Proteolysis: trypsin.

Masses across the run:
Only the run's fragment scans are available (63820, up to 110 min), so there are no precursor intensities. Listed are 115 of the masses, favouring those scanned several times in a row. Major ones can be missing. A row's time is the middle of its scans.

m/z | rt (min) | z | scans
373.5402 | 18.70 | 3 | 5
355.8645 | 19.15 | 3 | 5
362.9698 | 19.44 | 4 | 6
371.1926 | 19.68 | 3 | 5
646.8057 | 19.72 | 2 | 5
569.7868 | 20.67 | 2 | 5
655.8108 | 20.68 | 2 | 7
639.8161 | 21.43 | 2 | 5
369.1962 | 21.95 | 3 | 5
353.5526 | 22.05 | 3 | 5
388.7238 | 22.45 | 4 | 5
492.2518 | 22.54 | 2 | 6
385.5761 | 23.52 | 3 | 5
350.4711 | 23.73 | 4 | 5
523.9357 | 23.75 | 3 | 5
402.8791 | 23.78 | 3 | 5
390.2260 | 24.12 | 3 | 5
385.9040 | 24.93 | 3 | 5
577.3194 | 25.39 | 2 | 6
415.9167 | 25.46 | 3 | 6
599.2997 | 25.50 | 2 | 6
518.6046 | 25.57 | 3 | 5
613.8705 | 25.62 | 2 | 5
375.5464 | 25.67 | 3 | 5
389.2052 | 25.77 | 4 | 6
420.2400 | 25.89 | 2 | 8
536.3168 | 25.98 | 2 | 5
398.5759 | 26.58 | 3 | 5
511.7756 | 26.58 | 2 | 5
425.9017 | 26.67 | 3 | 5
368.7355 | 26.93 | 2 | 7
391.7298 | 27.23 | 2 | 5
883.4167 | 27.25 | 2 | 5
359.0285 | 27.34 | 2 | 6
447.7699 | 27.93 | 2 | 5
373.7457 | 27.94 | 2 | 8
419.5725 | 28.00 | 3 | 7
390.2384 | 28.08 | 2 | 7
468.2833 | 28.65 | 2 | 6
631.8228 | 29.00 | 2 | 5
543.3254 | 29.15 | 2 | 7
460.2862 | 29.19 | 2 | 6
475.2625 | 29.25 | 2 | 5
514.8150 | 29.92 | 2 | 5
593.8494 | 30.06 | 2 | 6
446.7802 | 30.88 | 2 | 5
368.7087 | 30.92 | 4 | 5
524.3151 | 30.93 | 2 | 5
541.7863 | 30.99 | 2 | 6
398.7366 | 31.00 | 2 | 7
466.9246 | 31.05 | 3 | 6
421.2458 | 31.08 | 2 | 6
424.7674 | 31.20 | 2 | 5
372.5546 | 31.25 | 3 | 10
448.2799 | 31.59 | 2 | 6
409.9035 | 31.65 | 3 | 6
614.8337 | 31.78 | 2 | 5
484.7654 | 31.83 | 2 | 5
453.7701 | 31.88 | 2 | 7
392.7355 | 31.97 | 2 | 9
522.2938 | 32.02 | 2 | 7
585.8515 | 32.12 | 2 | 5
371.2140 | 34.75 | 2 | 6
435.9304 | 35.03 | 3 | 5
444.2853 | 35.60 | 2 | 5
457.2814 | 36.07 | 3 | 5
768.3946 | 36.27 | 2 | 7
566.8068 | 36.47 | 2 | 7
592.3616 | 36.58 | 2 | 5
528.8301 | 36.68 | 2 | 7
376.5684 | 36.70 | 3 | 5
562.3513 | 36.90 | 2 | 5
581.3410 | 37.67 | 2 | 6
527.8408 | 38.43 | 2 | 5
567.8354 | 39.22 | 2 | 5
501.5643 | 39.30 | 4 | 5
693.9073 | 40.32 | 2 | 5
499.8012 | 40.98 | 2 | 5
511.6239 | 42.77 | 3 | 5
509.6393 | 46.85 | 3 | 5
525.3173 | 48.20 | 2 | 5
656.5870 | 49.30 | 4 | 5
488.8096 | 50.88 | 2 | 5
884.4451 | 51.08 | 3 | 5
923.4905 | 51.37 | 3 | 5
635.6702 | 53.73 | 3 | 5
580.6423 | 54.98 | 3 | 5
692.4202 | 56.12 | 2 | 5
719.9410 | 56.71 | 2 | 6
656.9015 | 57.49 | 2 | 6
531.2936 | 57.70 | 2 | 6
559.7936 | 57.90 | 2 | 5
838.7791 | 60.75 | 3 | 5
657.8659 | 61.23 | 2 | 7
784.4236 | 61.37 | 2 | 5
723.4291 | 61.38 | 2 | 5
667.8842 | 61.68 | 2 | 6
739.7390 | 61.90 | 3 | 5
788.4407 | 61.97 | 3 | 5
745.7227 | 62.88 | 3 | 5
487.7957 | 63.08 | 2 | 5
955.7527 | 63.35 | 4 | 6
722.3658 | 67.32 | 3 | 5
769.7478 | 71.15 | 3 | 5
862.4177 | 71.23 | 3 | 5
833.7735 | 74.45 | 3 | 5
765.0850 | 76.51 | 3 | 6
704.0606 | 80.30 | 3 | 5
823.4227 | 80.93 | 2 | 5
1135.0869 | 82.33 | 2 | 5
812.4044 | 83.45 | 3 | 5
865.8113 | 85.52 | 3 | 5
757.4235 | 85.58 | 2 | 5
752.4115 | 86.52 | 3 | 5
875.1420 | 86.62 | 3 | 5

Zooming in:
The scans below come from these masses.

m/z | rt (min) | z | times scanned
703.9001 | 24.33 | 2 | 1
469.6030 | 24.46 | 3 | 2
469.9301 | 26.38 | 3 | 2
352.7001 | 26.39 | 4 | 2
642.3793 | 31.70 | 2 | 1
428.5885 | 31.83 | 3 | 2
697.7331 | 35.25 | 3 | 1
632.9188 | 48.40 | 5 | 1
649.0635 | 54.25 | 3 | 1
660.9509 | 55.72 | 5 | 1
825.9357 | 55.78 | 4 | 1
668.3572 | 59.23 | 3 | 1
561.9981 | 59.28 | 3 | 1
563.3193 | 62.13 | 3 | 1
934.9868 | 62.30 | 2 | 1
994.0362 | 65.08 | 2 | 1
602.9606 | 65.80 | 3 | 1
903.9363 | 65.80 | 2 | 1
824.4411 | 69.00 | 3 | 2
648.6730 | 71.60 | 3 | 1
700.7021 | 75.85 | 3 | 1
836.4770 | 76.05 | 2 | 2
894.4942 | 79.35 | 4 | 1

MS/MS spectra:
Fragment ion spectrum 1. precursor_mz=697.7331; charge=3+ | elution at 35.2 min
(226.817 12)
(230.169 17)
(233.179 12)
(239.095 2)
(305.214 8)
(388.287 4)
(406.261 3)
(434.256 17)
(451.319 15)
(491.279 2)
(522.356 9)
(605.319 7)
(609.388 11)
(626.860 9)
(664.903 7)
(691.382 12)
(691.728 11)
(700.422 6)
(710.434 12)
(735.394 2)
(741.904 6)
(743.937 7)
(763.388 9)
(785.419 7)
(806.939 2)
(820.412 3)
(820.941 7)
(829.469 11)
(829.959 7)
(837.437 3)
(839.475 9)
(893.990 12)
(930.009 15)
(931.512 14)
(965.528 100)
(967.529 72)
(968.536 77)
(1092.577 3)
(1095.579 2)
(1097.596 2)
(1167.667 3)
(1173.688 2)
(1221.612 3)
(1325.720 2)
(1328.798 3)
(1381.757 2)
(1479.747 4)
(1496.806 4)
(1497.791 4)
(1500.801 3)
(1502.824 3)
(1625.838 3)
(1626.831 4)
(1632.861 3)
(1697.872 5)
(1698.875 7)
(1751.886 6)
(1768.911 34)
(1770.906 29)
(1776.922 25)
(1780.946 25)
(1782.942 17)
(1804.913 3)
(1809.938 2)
Interpretation: [TMTpro]-EGNSAGK[TMTpro]ETSAK[TMTpro]
How sure: almost certain, 99%
Could also be: n/a
Peak identities:
y1: 451.32
y2: 522.36
y3: 609.39
y4: 710.43
y5: 839.48
y7: 1328.80
y7^2+: 664.90
y8^2+: 700.42
y9^2+: 743.94
y11^2+: 829.47
b1: 434.26
b2: 491.28
b3: 605.32
b5: 763.39
b6: 820.41
b7^2+: 626.86
b8: 1381.76
b8^2+: 691.38
b9^2+: 741.90
b10^2+: 785.42
b11^2+: 820.94
a1: 406.26
a5: 735.39
parent-H2O^3+: 691.73
tag ion: 305.21

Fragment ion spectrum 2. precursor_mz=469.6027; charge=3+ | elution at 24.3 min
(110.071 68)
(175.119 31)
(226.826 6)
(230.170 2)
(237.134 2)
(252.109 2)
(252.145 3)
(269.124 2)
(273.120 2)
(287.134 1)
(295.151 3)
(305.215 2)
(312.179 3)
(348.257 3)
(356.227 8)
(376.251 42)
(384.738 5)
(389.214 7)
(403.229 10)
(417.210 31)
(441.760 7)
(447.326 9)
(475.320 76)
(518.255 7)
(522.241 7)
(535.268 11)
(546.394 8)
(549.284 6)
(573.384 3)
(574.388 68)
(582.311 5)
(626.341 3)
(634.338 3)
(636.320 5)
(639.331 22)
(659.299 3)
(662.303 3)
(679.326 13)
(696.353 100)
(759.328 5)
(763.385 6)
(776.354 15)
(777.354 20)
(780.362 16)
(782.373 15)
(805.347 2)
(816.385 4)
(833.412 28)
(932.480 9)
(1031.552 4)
Interpretation: [TMTpro]-AVVHGGGVNHR
How sure: almost certain, 99%
Could also be: n/a
Peak identities:
y1: 175.12
y2: 312.18
y5: 582.31
y6: 639.33
y7: 696.35
y8: 833.41
y8^2+: 417.21
y9: 932.48
y10: 1031.55
b1: 376.25
b2: 475.32
b3: 574.39
b4^2+: 356.23
b5^2+: 384.74
b7^2+: 441.76
y2-NH3: 295.15
y7-NH3: 679.33
y8-NH3: 816.39
a1: 348.26
a2: 447.33
a3: 546.39
internal VH: 237.13
internal NH: 252.11
imm. H: 110.07
tag ion: 305.22

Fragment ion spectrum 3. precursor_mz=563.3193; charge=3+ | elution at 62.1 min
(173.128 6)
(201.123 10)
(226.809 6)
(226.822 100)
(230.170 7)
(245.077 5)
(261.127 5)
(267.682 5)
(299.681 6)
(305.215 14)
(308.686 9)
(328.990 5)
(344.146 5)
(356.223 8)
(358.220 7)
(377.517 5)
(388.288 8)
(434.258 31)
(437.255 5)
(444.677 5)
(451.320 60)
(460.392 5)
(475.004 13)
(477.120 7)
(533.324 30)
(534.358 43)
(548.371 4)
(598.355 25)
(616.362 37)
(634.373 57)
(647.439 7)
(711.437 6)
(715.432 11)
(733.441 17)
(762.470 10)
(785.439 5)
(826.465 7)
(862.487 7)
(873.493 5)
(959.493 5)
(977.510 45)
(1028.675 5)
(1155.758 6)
Interpretation: [TMTpro]-EVTVEDLM[Oxidation]K[TMTpro]
How sure: almost certain, 99%
Could also be: n/a
Peak identities:
y1: 451.32
y2: 598.36
y2^2+: 299.68
y3: 711.44
y3^2+: 356.22
y4: 826.47
b1: 434.26
b2: 533.32
b3: 634.37
b4: 733.44
b5: 862.49
b6: 977.51
y2-CH4SO: 534.36
y2-CH4SO^2+: 267.68
y3-CH4SO: 647.44
y4-CH4SO: 762.47
b3-H2O: 616.36
b4-H2O: 715.43
b6-H2O: 959.49
internal VT-CO: 173.13
internal VT: 201.12
internal ED: 245.08
internal LM[Oxidation]: 261.13
internal VED: 344.15
tag ion: 305.22

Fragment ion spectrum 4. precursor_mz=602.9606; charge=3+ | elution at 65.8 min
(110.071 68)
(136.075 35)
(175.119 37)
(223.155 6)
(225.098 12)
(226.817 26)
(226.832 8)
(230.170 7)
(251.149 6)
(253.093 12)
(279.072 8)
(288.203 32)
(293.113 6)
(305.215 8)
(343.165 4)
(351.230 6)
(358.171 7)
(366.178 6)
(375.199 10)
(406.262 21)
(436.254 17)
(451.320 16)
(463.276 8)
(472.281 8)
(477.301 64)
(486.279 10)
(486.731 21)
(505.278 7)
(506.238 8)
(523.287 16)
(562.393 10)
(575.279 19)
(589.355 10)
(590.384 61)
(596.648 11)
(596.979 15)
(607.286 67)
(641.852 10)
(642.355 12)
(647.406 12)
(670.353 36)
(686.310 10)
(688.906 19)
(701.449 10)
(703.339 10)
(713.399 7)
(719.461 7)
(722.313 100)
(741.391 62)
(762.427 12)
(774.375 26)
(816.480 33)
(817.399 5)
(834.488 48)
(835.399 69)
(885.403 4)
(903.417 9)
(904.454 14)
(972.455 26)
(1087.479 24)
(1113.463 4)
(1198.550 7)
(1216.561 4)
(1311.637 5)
Interpretation: [TMTpro]-MSFAYEAQGDDLR
How sure: almost certain, 99%
Could also be: n/a
Peak identities:
y1: 175.12
y2: 288.20
y5: 575.28
y6: 703.34
y7: 774.38
y8: 903.42
y12^2+: 686.31
b1: 436.25
b2: 523.29
b3: 670.35
b4: 741.39
b5: 904.45
y6-H2O^2+: 343.17
y8-H2O: 885.40
b2-H2O: 505.28
a3: 642.36
a4: 713.40
imm. Y: 136.08
tag ion: 305.22

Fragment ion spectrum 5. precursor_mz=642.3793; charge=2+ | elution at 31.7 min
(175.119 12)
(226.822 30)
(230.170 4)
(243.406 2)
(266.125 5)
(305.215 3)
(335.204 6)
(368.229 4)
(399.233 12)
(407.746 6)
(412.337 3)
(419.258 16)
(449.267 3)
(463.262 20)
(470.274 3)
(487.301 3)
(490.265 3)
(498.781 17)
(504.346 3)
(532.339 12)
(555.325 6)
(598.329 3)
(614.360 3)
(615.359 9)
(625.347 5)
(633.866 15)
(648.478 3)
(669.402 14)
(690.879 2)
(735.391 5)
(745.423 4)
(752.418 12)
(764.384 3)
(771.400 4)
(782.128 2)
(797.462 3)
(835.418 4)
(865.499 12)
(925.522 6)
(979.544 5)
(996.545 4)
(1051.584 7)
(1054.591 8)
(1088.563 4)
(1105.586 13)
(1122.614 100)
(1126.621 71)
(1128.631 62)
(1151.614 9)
Interpretation: [TMTpro]-NIHQQALR
How sure: almost certain, 99%
Could also be: n/a
Peak identities:
y1: 175.12
y4: 487.30
y5: 615.36
y6: 752.42
y7: 865.50
b1: 419.26
b2: 532.34
b3: 669.40
b4: 797.46
b4^2+: 399.23
b5: 925.52
b5^2+: 463.26
b6: 996.55
b6^2+: 498.78
b7^2+: 555.33
y4-NH3: 470.27
y5-NH3: 598.33
y6-NH3: 735.39
b6-NH3^2+: 490.27
a2: 504.35
parent-NH3^2+: 633.87
tag ion: 305.22

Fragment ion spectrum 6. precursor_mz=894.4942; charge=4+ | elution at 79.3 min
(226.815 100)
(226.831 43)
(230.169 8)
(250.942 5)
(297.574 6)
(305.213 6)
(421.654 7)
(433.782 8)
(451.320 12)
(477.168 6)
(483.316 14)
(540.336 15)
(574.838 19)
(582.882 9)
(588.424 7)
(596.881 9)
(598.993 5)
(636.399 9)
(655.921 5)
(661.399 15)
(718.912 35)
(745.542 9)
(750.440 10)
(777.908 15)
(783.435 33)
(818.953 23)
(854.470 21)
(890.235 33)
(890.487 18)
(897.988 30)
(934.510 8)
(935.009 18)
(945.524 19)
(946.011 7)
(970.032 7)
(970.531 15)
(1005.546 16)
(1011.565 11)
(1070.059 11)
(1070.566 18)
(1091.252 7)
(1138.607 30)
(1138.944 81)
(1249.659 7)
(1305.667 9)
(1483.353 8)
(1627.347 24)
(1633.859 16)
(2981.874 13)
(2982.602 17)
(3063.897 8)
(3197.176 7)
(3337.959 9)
Interpretation: [TMTpro]-EK[TMTpro]VNLEDEAASIIYQDREINGQK[TMTpro]
How sure: almost certain, 99%
Could also be: n/a
Peak identities:
y1: 451.32
y3: 636.40
y4: 750.44
y7^2+: 574.84
y10^2+: 777.91
y13^2+: 934.51
y14^2+: 970.03
y15^2+: 1005.55
y16^2+: 1070.06
y20^2+: 1305.67
b2^2+: 433.78
b3^2+: 483.32
b4^2+: 540.34
b5^2+: 596.88
b6^2+: 661.40
b7^2+: 718.91
b8^2+: 783.44
b9^2+: 818.95
b10^2+: 854.47
b11^2+: 897.99
b12-H2O^2+: 945.52
b12-NH3^2+: 946.01
parent-NH3^4+: 890.24
tag ion: 305.21
parent-NH3^4+ isotope: 890.49
y14^2+ isotope: 970.53
y16^2+ isotope: 1070.57

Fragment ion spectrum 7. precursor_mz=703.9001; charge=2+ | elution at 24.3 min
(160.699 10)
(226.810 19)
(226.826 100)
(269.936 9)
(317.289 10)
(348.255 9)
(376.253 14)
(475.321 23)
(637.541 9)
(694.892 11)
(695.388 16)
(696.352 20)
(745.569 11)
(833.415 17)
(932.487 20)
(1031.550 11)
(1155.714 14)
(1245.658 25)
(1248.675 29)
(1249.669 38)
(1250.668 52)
The same neutral mass as scan 2, at another charge and at about the same time. Recurring here: scan 2's b1, b2, y7, y8, y9 and y10.
Interpretation: [TMTpro]-AVVHGGGVNHR
How sure: highly likely, 90%
Could also be: n/a
Peak identities:
y7: 696.35
y8: 833.42
y9: 932.49
y10: 1031.55
b1: 376.25
b2: 475.32
a1: 348.26
parent-H2O^2+: 694.89
parent-NH3^2+: 695.39

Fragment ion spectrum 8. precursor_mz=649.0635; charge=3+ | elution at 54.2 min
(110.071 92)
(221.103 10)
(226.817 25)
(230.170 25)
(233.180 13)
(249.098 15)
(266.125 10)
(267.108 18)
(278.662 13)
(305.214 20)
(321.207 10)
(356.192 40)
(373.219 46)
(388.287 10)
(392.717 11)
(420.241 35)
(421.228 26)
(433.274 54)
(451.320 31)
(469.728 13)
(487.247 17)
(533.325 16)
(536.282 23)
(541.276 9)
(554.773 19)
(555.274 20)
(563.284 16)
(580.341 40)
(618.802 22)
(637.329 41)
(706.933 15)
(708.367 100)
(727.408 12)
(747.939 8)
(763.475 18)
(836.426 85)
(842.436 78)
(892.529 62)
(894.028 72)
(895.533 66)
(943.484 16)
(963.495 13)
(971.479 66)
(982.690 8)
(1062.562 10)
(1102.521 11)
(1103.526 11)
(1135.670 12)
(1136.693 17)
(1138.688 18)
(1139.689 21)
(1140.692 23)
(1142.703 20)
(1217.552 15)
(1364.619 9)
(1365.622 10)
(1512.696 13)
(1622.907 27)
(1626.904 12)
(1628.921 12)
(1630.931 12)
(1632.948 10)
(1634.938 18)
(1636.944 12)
Interpretation: [TMTpro]-DLN[Deamidated]SEVVK[TMTpro]K[TMTpro]
How sure: about even, 50%
Could also be: n/a
Peak identities:
y1: 451.32
y3: 982.69
y7^2+: 706.93
y8^2+: 763.48
b1: 420.24
b2: 533.33
b6: 963.50
b7: 1062.56
b8^2+: 747.94
tag ion: 305.21

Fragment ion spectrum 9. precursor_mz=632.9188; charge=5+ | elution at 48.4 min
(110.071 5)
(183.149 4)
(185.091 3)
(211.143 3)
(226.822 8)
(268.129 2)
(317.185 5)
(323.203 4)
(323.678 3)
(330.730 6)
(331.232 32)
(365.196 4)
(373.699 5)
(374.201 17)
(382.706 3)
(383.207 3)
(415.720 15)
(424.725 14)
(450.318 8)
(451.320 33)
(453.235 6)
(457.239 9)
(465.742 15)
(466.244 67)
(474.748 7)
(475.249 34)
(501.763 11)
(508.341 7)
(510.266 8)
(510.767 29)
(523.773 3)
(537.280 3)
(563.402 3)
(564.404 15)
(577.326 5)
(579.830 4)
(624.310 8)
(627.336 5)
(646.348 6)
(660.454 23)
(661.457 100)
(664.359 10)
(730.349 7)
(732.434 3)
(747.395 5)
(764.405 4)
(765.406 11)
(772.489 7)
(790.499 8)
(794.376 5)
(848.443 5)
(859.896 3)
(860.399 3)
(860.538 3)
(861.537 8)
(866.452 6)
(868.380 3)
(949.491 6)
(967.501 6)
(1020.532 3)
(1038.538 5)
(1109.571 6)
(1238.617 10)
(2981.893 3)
Interpretation: [TMTpro]-RGDMPANSNPDQMHFAQQVSHGK[TMTpro]
How sure: highly likely, 90%
Could also be: n/a
Peak identities:
y1: 451.32
y2: 508.34
y3^2+: 323.20
y4: 732.43
y8^2+: 579.83
b3^2+: 317.19
b4: 764.41
b4^2+: 382.71
b7^2+: 523.77
b9^2+: 624.31
b11^2+: 730.35
b12^2+: 794.38
b13^2+: 859.90
b4-H2O^2+: 373.70
imm. H: 110.07
b13^2+ isotope: 860.40
Probable co-eluting peptide: [TMTpro]-ANSSTTTAAEPLK[TMTpro] (3+), giving y2 564.40, b3 577.33, y3 661.46, b4 664.36, b5 765.41, y4 790.50, y5 861.54, b6 866.45, b7 967.50, b8 1038.54, b9 1109.57, b10 1238.62

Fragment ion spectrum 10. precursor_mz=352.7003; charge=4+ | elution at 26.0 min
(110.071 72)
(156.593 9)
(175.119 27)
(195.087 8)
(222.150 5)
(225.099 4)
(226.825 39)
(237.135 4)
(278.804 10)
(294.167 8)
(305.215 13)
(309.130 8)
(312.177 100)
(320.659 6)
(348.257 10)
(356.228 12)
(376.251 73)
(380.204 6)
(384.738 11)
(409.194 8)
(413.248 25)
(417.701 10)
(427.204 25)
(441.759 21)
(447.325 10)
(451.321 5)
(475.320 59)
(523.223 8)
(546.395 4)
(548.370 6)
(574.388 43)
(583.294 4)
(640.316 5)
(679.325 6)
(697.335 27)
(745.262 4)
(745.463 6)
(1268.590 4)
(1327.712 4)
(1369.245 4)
Relative to scan 2, the neutral mass is about 0.99 Da heavier. Recurring here: scan 2's b1, b2, b3, b4^2+, b5^2+, b7^2+, y1 and y2. Moved by the same mass, divided by the ion's charge: scan 2's y5 to 583.29, y6 to 640.32, y7 to 697.34, y8^2+ to 417.70.
Interpretation: [TMTpro]-AVVHGGGVN[Deamidated]HR
How sure: almost certain, 99%
Could also be: n/a
Peak identities:
y1: 175.12
y2: 312.18
y2^2+: 156.59
y3: 427.20
y5: 583.29
y6: 640.32
y6^2+: 320.66
y7: 697.34
y8^2+: 417.70
y8^3+: 278.80
b1: 376.25
b2: 475.32
b3: 574.39
b4^2+: 356.23
b5^2+: 384.74
b6^2+: 413.25
b7^2+: 441.76
y2-H2O: 294.17
y3-H2O: 409.19
a1: 348.26
a2: 447.33
a3: 546.40
internal HG: 195.09
internal VH: 237.14
internal HGGG: 309.13
imm. H: 110.07
tag ion: 305.22

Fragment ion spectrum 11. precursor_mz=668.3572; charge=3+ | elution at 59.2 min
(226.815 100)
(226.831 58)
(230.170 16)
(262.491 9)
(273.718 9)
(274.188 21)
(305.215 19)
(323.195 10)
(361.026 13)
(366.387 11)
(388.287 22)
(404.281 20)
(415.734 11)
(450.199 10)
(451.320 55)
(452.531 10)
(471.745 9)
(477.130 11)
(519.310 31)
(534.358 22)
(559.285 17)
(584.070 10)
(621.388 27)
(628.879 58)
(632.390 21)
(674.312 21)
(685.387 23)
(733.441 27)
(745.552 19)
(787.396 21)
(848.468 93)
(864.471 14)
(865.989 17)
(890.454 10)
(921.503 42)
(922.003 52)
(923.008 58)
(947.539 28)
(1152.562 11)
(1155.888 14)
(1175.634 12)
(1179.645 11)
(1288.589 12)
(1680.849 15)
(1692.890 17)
Interpretation: [TMTpro]-VDLTDVQNESM[Oxidation]K[TMTpro]
How sure: almost certain, 99%
Could also be: n/a
Peak identities:
y1: 451.32
y3: 685.39
b1: 404.28
b2: 519.31
b3: 632.39
b4: 733.44
b5: 848.47
b6: 947.54
y2-CH4SO: 534.36
y3-CH4SO: 621.39
y5-CH4SO: 864.47
tag ion: 305.22

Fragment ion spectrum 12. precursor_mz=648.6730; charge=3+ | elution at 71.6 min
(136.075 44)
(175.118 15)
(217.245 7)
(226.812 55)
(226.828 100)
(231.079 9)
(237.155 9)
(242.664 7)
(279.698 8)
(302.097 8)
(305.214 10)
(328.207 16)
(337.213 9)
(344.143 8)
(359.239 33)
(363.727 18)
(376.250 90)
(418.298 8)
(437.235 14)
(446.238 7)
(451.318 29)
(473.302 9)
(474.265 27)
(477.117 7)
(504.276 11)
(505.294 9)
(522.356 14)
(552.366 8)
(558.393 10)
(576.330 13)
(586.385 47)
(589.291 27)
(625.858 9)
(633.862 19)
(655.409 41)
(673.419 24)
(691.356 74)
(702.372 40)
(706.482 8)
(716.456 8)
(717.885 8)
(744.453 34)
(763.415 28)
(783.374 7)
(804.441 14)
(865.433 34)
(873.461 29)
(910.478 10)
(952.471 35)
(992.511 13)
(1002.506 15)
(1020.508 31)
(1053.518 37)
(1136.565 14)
Interpretation: [TMTpro]-APISAM[Oxidation]TSYIDDALR
How sure: almost certain, 99%
Could also be: n/a
Peak identities:
y1: 175.12
y3: 359.24
y4: 474.27
y5: 589.29
y6: 702.37
y7: 865.43
y8: 952.47
y9: 1053.52
b1: 376.25
b2: 473.30
b3: 586.39
b4: 673.42
b5: 744.45
b4-H2O: 655.41
a3: 558.39
a5: 716.46
internal DDA: 302.10
internal IDD: 344.14
imm. Y: 136.08
tag ion: 305.21

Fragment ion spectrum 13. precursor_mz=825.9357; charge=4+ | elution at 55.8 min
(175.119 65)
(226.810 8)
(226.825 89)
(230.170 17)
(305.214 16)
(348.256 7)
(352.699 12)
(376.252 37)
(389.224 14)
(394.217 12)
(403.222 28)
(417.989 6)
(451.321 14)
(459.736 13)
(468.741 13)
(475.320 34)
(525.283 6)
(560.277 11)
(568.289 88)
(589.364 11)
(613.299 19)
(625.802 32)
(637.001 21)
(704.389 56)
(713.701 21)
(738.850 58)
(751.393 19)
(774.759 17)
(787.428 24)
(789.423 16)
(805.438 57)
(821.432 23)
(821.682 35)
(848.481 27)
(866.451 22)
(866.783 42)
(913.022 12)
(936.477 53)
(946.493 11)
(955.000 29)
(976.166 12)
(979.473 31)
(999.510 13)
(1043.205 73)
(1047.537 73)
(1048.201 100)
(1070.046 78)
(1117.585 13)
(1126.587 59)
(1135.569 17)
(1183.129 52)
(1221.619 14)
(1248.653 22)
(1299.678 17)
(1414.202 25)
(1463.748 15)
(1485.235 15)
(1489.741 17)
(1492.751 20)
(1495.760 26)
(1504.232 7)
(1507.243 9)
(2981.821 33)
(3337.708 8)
Interpretation: [TMTpro]-AVNDTMLLTEK[TMTpro]PEDRPQHQQADR
How sure: almost certain, 99%
Could also be: n/a
Peak identities:
y1: 175.12
y8: 979.47
y9: 1135.57
y9^2+: 568.29
y10^2+: 625.80
y12^2+: 738.85
y13^2+: 955.00
y13^3+: 637.00
y15^2+: 1070.05
y15^3+: 713.70
y16^2+: 1126.59
y16^3+: 751.39
y17^2+: 1183.13
y18^2+: 1248.65
y19^3+: 866.45
b1: 376.25
b2: 475.32
b3: 589.36
b4: 704.39
b5: 805.44
b6: 936.48
b11^2+: 913.02
b15^3+: 774.76
y13-NH3^2+: 946.49
y16-H2O^2+: 1117.59
b5-H2O: 787.43
a1: 348.26
parent-H2O^4+: 821.43
parent-NH3^4+: 821.68
tag ion: 305.21
y19^3+ isotope: 866.78

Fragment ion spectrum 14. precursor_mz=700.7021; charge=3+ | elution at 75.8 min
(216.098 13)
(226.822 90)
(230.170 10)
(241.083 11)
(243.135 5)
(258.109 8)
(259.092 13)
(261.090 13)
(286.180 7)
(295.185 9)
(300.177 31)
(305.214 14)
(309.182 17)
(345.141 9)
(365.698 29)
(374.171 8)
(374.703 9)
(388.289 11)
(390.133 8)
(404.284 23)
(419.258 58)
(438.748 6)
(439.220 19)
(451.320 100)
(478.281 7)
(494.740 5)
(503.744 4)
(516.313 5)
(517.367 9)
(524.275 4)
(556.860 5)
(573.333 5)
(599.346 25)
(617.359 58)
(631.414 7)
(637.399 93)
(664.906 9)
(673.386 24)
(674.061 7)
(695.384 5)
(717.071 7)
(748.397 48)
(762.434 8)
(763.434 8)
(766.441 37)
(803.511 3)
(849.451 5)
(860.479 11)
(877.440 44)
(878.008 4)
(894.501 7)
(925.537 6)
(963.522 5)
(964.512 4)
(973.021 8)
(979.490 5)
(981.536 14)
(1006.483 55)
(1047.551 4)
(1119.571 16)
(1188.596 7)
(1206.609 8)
Interpretation: [TMTpro]-NPTMEELSQEWK[TMTpro]
How sure: almost certain, 99%
Could also be: n/a
Peak identities:
y1: 451.32
y2: 637.40
y3: 766.44
y4: 894.50
y5: 981.54
b1: 419.26
b2: 516.31
b3: 617.36
b4: 748.40
b5: 877.44
b6: 1006.48
b7: 1119.57
b8: 1206.61
y4-H2O^2+: 438.75
y5-H2O: 963.52
y5-NH3: 964.51
b3-H2O: 599.35
b8-H2O: 1188.60
a5: 849.45
internal SQ: 216.10
internal EE-H2O: 241.08
internal EL: 243.14
internal QE: 258.11
internal EE: 259.09
internal ME: 261.09
internal SQE: 345.14
internal MEE: 390.13
tag ion: 305.21

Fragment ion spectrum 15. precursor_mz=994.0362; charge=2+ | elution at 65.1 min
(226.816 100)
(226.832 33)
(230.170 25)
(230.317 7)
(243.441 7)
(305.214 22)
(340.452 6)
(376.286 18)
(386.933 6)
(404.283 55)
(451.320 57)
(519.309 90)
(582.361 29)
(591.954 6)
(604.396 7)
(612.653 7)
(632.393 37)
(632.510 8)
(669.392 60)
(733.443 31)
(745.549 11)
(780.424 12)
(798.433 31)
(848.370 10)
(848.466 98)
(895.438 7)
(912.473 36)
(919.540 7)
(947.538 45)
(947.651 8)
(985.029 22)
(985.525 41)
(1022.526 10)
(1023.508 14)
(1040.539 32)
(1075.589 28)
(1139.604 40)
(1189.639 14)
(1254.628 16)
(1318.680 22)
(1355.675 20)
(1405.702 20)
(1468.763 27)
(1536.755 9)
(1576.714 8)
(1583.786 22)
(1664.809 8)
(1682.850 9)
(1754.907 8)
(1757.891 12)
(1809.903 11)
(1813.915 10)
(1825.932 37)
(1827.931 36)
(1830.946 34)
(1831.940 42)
Compared with scan 11, this peptide measures about 15.99 Da lighter. Recurring here: that scan's b1, b2, b3, b4, b5, b6 and y1. Shifted by that mass: scan 11's y3 to 669.39.
Interpretation: [TMTpro]-VDLTDVQNESMK[TMTpro]
How sure: almost certain, 99%
Could also be: n/a
Peak identities:
y1: 451.32
y2: 582.36
y3: 669.39
y4: 798.43
y5: 912.47
y6: 1040.54
y7: 1139.60
y8: 1254.63
y9: 1355.68
y10: 1468.76
y11: 1583.79
b1: 404.28
b2: 519.31
b3: 632.39
b4: 733.44
b5: 848.47
b6: 947.54
b7: 1075.59
b8: 1189.64
b9: 1318.68
b10: 1405.70
b11: 1536.76
y4-H2O: 780.42
y6-H2O: 1022.53
y6-NH3: 1023.51
a1: 376.29
a3: 604.40
a6: 919.54
parent-H2O^2+: 985.03
parent-NH3^2+: 985.53
tag ion: 305.21

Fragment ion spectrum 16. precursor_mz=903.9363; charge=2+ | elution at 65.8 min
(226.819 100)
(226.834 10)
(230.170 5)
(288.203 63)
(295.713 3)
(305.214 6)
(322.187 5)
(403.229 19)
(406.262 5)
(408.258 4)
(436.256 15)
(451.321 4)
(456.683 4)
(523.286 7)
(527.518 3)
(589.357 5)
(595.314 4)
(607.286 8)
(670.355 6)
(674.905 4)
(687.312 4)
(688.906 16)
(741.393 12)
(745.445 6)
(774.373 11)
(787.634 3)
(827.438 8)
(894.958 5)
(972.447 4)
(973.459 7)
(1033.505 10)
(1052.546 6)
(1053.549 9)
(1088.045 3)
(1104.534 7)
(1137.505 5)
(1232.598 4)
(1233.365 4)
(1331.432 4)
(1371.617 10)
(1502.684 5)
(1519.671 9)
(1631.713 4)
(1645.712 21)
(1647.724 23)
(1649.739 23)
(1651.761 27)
The same neutral mass as scan 4, at another charge and at about the same time. Shared peaks include that scan's b1, b2, b3, b4, y2 and y7.
Interpretation: [TMTpro]-MSFAYEAQGDDLR
How sure: almost certain, 99%
Could also be: n/a
Peak identities:
y2: 288.20
y3: 403.23
y7: 774.37
y10: 1137.51
y12: 1371.62
b1: 436.26
b2: 523.29
b3: 670.36
b4: 741.39
b6: 1033.51
b7: 1104.53
b8: 1232.60
b11: 1519.67
a1: 408.26
tag ion: 305.21

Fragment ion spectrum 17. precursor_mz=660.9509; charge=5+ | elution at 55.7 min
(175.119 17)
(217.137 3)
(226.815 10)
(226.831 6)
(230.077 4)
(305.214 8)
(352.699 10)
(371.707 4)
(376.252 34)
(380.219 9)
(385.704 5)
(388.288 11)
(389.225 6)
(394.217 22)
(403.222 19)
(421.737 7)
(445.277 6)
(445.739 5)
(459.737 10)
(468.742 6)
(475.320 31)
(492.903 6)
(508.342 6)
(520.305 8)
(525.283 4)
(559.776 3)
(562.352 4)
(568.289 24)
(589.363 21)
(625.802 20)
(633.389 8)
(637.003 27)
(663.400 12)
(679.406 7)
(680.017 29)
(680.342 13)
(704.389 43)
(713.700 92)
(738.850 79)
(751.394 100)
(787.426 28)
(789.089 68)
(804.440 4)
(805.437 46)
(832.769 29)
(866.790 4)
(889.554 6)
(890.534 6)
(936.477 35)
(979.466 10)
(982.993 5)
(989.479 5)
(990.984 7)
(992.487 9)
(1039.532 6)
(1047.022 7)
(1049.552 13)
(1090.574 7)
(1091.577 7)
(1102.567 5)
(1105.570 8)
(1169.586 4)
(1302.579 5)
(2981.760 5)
Same neutral mass as scan 13, in a different charge state and at about the same time. Shared peaks include scan 13's y1, y8, y9^2+, y10^2+, y12^2+, y13^3+, y15^3+ and y16^3+.
Interpretation: [TMTpro]-AVNDTMLLTEK[TMTpro]PEDRPQHQQADR
How sure: almost certain, 99%
Could also be: n/a
Peak identities:
y1: 175.12
y8: 979.47
y9^2+: 568.29
y10^2+: 625.80
y12^2+: 738.85
y12^3+: 492.90
y13^3+: 637.00
y14^3+: 680.02
y15^3+: 713.70
y16^3+: 751.39
y17^3+: 789.09
y18^3+: 832.77
b1: 376.25
b2: 475.32
b3: 589.36
b4: 704.39
b5: 805.44
b6: 936.48
b7: 1049.55
y9-NH3^2+: 559.78
b5-H2O: 787.43
internal ND: 230.08
internal EK[TMTpro]: 562.35
internal TEK[TMTpro]: 663.40
tag ion: 305.21

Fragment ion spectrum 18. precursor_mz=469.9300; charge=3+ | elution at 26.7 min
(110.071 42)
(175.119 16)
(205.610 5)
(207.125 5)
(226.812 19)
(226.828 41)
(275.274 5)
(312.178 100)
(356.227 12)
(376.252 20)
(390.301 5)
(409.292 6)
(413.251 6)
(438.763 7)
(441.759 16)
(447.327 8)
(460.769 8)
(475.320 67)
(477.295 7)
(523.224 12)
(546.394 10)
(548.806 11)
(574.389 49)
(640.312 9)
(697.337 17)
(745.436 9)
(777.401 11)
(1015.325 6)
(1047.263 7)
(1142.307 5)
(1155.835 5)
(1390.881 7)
The same neutral mass as scan 10, in a different charge state. The peaks in common include that scan's b3, b4^2+, b6^2+, b7^2+, y1, y2, y6 and y7.
Interpretation: [TMTpro]-AVVHGGGVN[Deamidated]HR
How sure: almost certain, 98%
Could also be: n/a
Peak identities:
y1: 175.12
y2: 312.18
y6: 640.31
y7: 697.34
b1: 376.25
b2: 475.32
b3: 574.39
b4^2+: 356.23
b6^2+: 413.25
b7^2+: 441.76
b9^2+: 548.81
a2: 447.33
a3: 546.39
imm. H: 110.07

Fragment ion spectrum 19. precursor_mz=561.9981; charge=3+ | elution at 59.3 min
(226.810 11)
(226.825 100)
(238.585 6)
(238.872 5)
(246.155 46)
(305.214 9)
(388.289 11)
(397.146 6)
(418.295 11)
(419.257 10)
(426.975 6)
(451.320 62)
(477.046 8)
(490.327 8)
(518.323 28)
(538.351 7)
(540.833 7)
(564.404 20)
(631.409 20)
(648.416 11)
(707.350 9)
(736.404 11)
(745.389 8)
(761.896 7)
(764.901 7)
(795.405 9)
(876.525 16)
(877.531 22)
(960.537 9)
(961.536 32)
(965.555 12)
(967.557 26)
Interpretation: no reliable match

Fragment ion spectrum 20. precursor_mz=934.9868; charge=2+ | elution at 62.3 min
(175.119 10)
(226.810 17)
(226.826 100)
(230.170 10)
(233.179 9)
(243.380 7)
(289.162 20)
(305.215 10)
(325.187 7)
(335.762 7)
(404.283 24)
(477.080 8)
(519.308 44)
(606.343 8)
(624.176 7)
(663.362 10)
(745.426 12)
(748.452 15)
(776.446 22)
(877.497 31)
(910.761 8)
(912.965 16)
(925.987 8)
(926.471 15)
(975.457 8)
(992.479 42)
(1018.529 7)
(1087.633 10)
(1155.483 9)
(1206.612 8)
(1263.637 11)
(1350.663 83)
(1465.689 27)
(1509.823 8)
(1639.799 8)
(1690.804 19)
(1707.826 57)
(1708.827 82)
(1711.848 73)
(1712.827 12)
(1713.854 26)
Interpretation: [TMTpro]-VDSGLTPLNSYENR
How sure: almost certain, 99%
Could also be: n/a
Peak identities:
y1: 175.12
y2: 289.16
y8: 992.48
y10: 1206.61
y11: 1263.64
y12: 1350.66
y13: 1465.69
b1: 404.28
b2: 519.31
b3: 606.34
b4: 663.36
b5: 776.45
b6: 877.50
b8: 1087.63
y8-NH3: 975.46
a5: 748.45
parent-H2O^2+: 925.99
parent-NH3^2+: 926.47
internal PLN: 325.19
tag ion: 305.22

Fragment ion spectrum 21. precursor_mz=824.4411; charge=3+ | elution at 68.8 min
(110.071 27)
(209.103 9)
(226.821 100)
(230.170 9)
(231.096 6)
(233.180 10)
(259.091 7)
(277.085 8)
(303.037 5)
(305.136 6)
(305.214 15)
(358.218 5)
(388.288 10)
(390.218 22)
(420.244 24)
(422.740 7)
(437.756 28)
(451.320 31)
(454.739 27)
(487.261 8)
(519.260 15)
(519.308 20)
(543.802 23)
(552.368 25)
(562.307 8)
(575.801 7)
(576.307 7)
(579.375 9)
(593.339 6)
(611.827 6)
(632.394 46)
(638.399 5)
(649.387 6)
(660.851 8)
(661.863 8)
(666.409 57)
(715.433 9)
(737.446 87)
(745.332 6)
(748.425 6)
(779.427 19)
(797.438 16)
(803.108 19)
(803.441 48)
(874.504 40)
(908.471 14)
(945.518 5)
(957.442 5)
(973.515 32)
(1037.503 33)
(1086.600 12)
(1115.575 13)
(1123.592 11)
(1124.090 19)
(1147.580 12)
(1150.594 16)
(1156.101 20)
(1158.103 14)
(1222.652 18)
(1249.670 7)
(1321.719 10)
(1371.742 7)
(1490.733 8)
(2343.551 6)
Interpretation: [TMTpro]-DVLM[Oxidation]EEIVANYHANTK[TMTpro]
How sure: almost certain, 99%
Could also be: n/a
Peak identities:
y1: 451.32
y2: 552.37
y3: 666.41
y4: 737.45
y5: 874.50
y5^2+: 437.76
y7^2+: 576.31
y8: 1222.65
y8^2+: 611.83
y9: 1321.72
b1: 420.24
b2: 519.31
b3: 632.39
b4: 779.43
b5: 908.47
b6: 1037.50
b7: 1150.59
b8: 1249.67
y3-NH3: 649.39
b4-CH4SO: 715.43
b6-CH4SO: 973.52
b7-CH4SO: 1086.60
parent-CH4SO^3+: 803.11
internal HA: 209.10
internal EE-CO: 231.10
internal EE: 259.09
internal M[Oxidation]E: 277.09
imm. H: 110.07
tag ion: 305.21
parent-CH4SO^3+ isotope: 803.44

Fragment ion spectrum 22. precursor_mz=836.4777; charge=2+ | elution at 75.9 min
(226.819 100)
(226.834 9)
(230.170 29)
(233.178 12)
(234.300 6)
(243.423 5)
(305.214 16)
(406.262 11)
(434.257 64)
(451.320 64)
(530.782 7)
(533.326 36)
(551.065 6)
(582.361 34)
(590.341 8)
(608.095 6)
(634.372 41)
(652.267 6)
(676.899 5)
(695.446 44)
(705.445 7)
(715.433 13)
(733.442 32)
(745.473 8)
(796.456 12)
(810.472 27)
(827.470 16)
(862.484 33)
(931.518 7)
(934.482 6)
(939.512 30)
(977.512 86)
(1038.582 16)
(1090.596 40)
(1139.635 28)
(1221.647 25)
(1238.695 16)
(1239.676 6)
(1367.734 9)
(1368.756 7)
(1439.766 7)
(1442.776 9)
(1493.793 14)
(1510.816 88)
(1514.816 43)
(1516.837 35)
Against scan 3, this peptide measures about 16.00 Da lighter. Recurring here: scan 3's b1, b2, b3, b4, b5, b6 and y1. Shifted by that mass: that scan's y2 to 582.36, y3 to 695.45, y4 to 810.47.
Interpretation: [TMTpro]-EVTVEDLMK[TMTpro]
How sure: almost certain, 99%
Could also be: n/a
Peak identities:
y1: 451.32
y2: 582.36
y3: 695.45
y4: 810.47
y5: 939.51
y6: 1038.58
y7: 1139.64
y8: 1238.70
b1: 434.26
b2: 533.33
b3: 634.37
b4: 733.44
b5: 862.48
b6: 977.51
b7: 1090.60
b8: 1221.65
b4-H2O: 715.43
a1: 406.26
a4: 705.45
parent-H2O^2+: 827.47
tag ion: 305.21

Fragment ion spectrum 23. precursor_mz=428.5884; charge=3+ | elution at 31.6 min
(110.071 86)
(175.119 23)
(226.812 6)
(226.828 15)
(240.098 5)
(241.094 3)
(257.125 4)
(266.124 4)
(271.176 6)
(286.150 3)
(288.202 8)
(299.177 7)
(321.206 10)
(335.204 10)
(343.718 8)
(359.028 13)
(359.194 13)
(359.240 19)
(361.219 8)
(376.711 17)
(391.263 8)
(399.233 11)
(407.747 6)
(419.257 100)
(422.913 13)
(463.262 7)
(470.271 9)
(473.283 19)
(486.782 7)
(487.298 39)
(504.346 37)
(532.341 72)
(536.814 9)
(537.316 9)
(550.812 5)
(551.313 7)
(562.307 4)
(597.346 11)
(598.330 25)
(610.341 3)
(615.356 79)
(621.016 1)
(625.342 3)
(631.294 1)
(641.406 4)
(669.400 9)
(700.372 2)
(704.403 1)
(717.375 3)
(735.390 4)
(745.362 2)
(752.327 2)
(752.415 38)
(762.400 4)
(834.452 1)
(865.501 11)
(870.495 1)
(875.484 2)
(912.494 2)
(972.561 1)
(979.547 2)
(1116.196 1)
The same neutral mass as scan 5, in a different charge state and at about the same time. Shared peaks include that scan's b3, b4^2+, b5^2+, y1, y4, y5, y6 and y7.
Interpretation: [TMTpro]-NIHQQALR
How sure: almost certain, 99%
Could also be: n/a
Peak identities:
y1: 175.12
y2: 288.20
y3: 359.24
y4: 487.30
y5: 615.36
y6: 752.42
y6^2+: 376.71
y7: 865.50
b1: 419.26
b2: 532.34
b3: 669.40
b3^2+: 335.20
b4^2+: 399.23
b5^2+: 463.26
y2-NH3: 271.18
y4-NH3: 470.27
y5-NH3: 598.33
y6-NH3: 735.39
a1: 391.26
a2: 504.35
a3: 641.41
parent-NH3^3+: 422.91
internal QQ: 257.13
internal HQ: 266.12
imm. H: 110.07

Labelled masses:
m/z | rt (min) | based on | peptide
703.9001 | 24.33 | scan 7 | [TMTpro]-AVVHGGGVNHR
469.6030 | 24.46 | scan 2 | [TMTpro]-AVVHGGGVNHR
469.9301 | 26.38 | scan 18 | [TMTpro]-AVVHGGGVN[Deamidated]HR
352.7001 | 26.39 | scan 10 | [TMTpro]-AVVHGGGVN[Deamidated]HR
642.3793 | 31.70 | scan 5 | [TMTpro]-NIHQQALR
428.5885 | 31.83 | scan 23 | [TMTpro]-NIHQQALR
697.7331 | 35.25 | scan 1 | [TMTpro]-EGNSAGK[TMTpro]ETSAK[TMTpro]
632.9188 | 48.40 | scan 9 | [TMTpro]-RGDMPANSNPDQMHFAQQVSHGK[TMTpro]
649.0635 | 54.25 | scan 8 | [TMTpro]-DLN[Deamidated]SEVVK[TMTpro]K[TMTpro] (only a guess)
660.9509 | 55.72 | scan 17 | [TMTpro]-AVNDTMLLTEK[TMTpro]PEDRPQHQQADR
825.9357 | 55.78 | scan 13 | [TMTpro]-AVNDTMLLTEK[TMTpro]PEDRPQHQQADR
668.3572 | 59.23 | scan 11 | [TMTpro]-VDLTDVQNESM[Oxidation]K[TMTpro]
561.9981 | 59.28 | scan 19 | not assigned
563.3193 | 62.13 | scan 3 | [TMTpro]-EVTVEDLM[Oxidation]K[TMTpro]
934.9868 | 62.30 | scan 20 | [TMTpro]-VDSGLTPLNSYENR
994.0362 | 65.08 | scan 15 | [TMTpro]-VDLTDVQNESMK[TMTpro]
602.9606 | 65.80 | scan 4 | [TMTpro]-MSFAYEAQGDDLR
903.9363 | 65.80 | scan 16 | [TMTpro]-MSFAYEAQGDDLR
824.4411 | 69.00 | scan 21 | [TMTpro]-DVLM[Oxidation]EEIVANYHANTK[TMTpro]
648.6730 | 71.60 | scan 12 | [TMTpro]-APISAM[Oxidation]TSYIDDALR
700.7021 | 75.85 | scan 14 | [TMTpro]-NPTMEELSQEWK[TMTpro]
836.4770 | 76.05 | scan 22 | [TMTpro]-EVTVEDLMK[TMTpro]
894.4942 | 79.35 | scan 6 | [TMTpro]-EK[TMTpro]VNLEDEAASIIYQDREINGQK[TMTpro]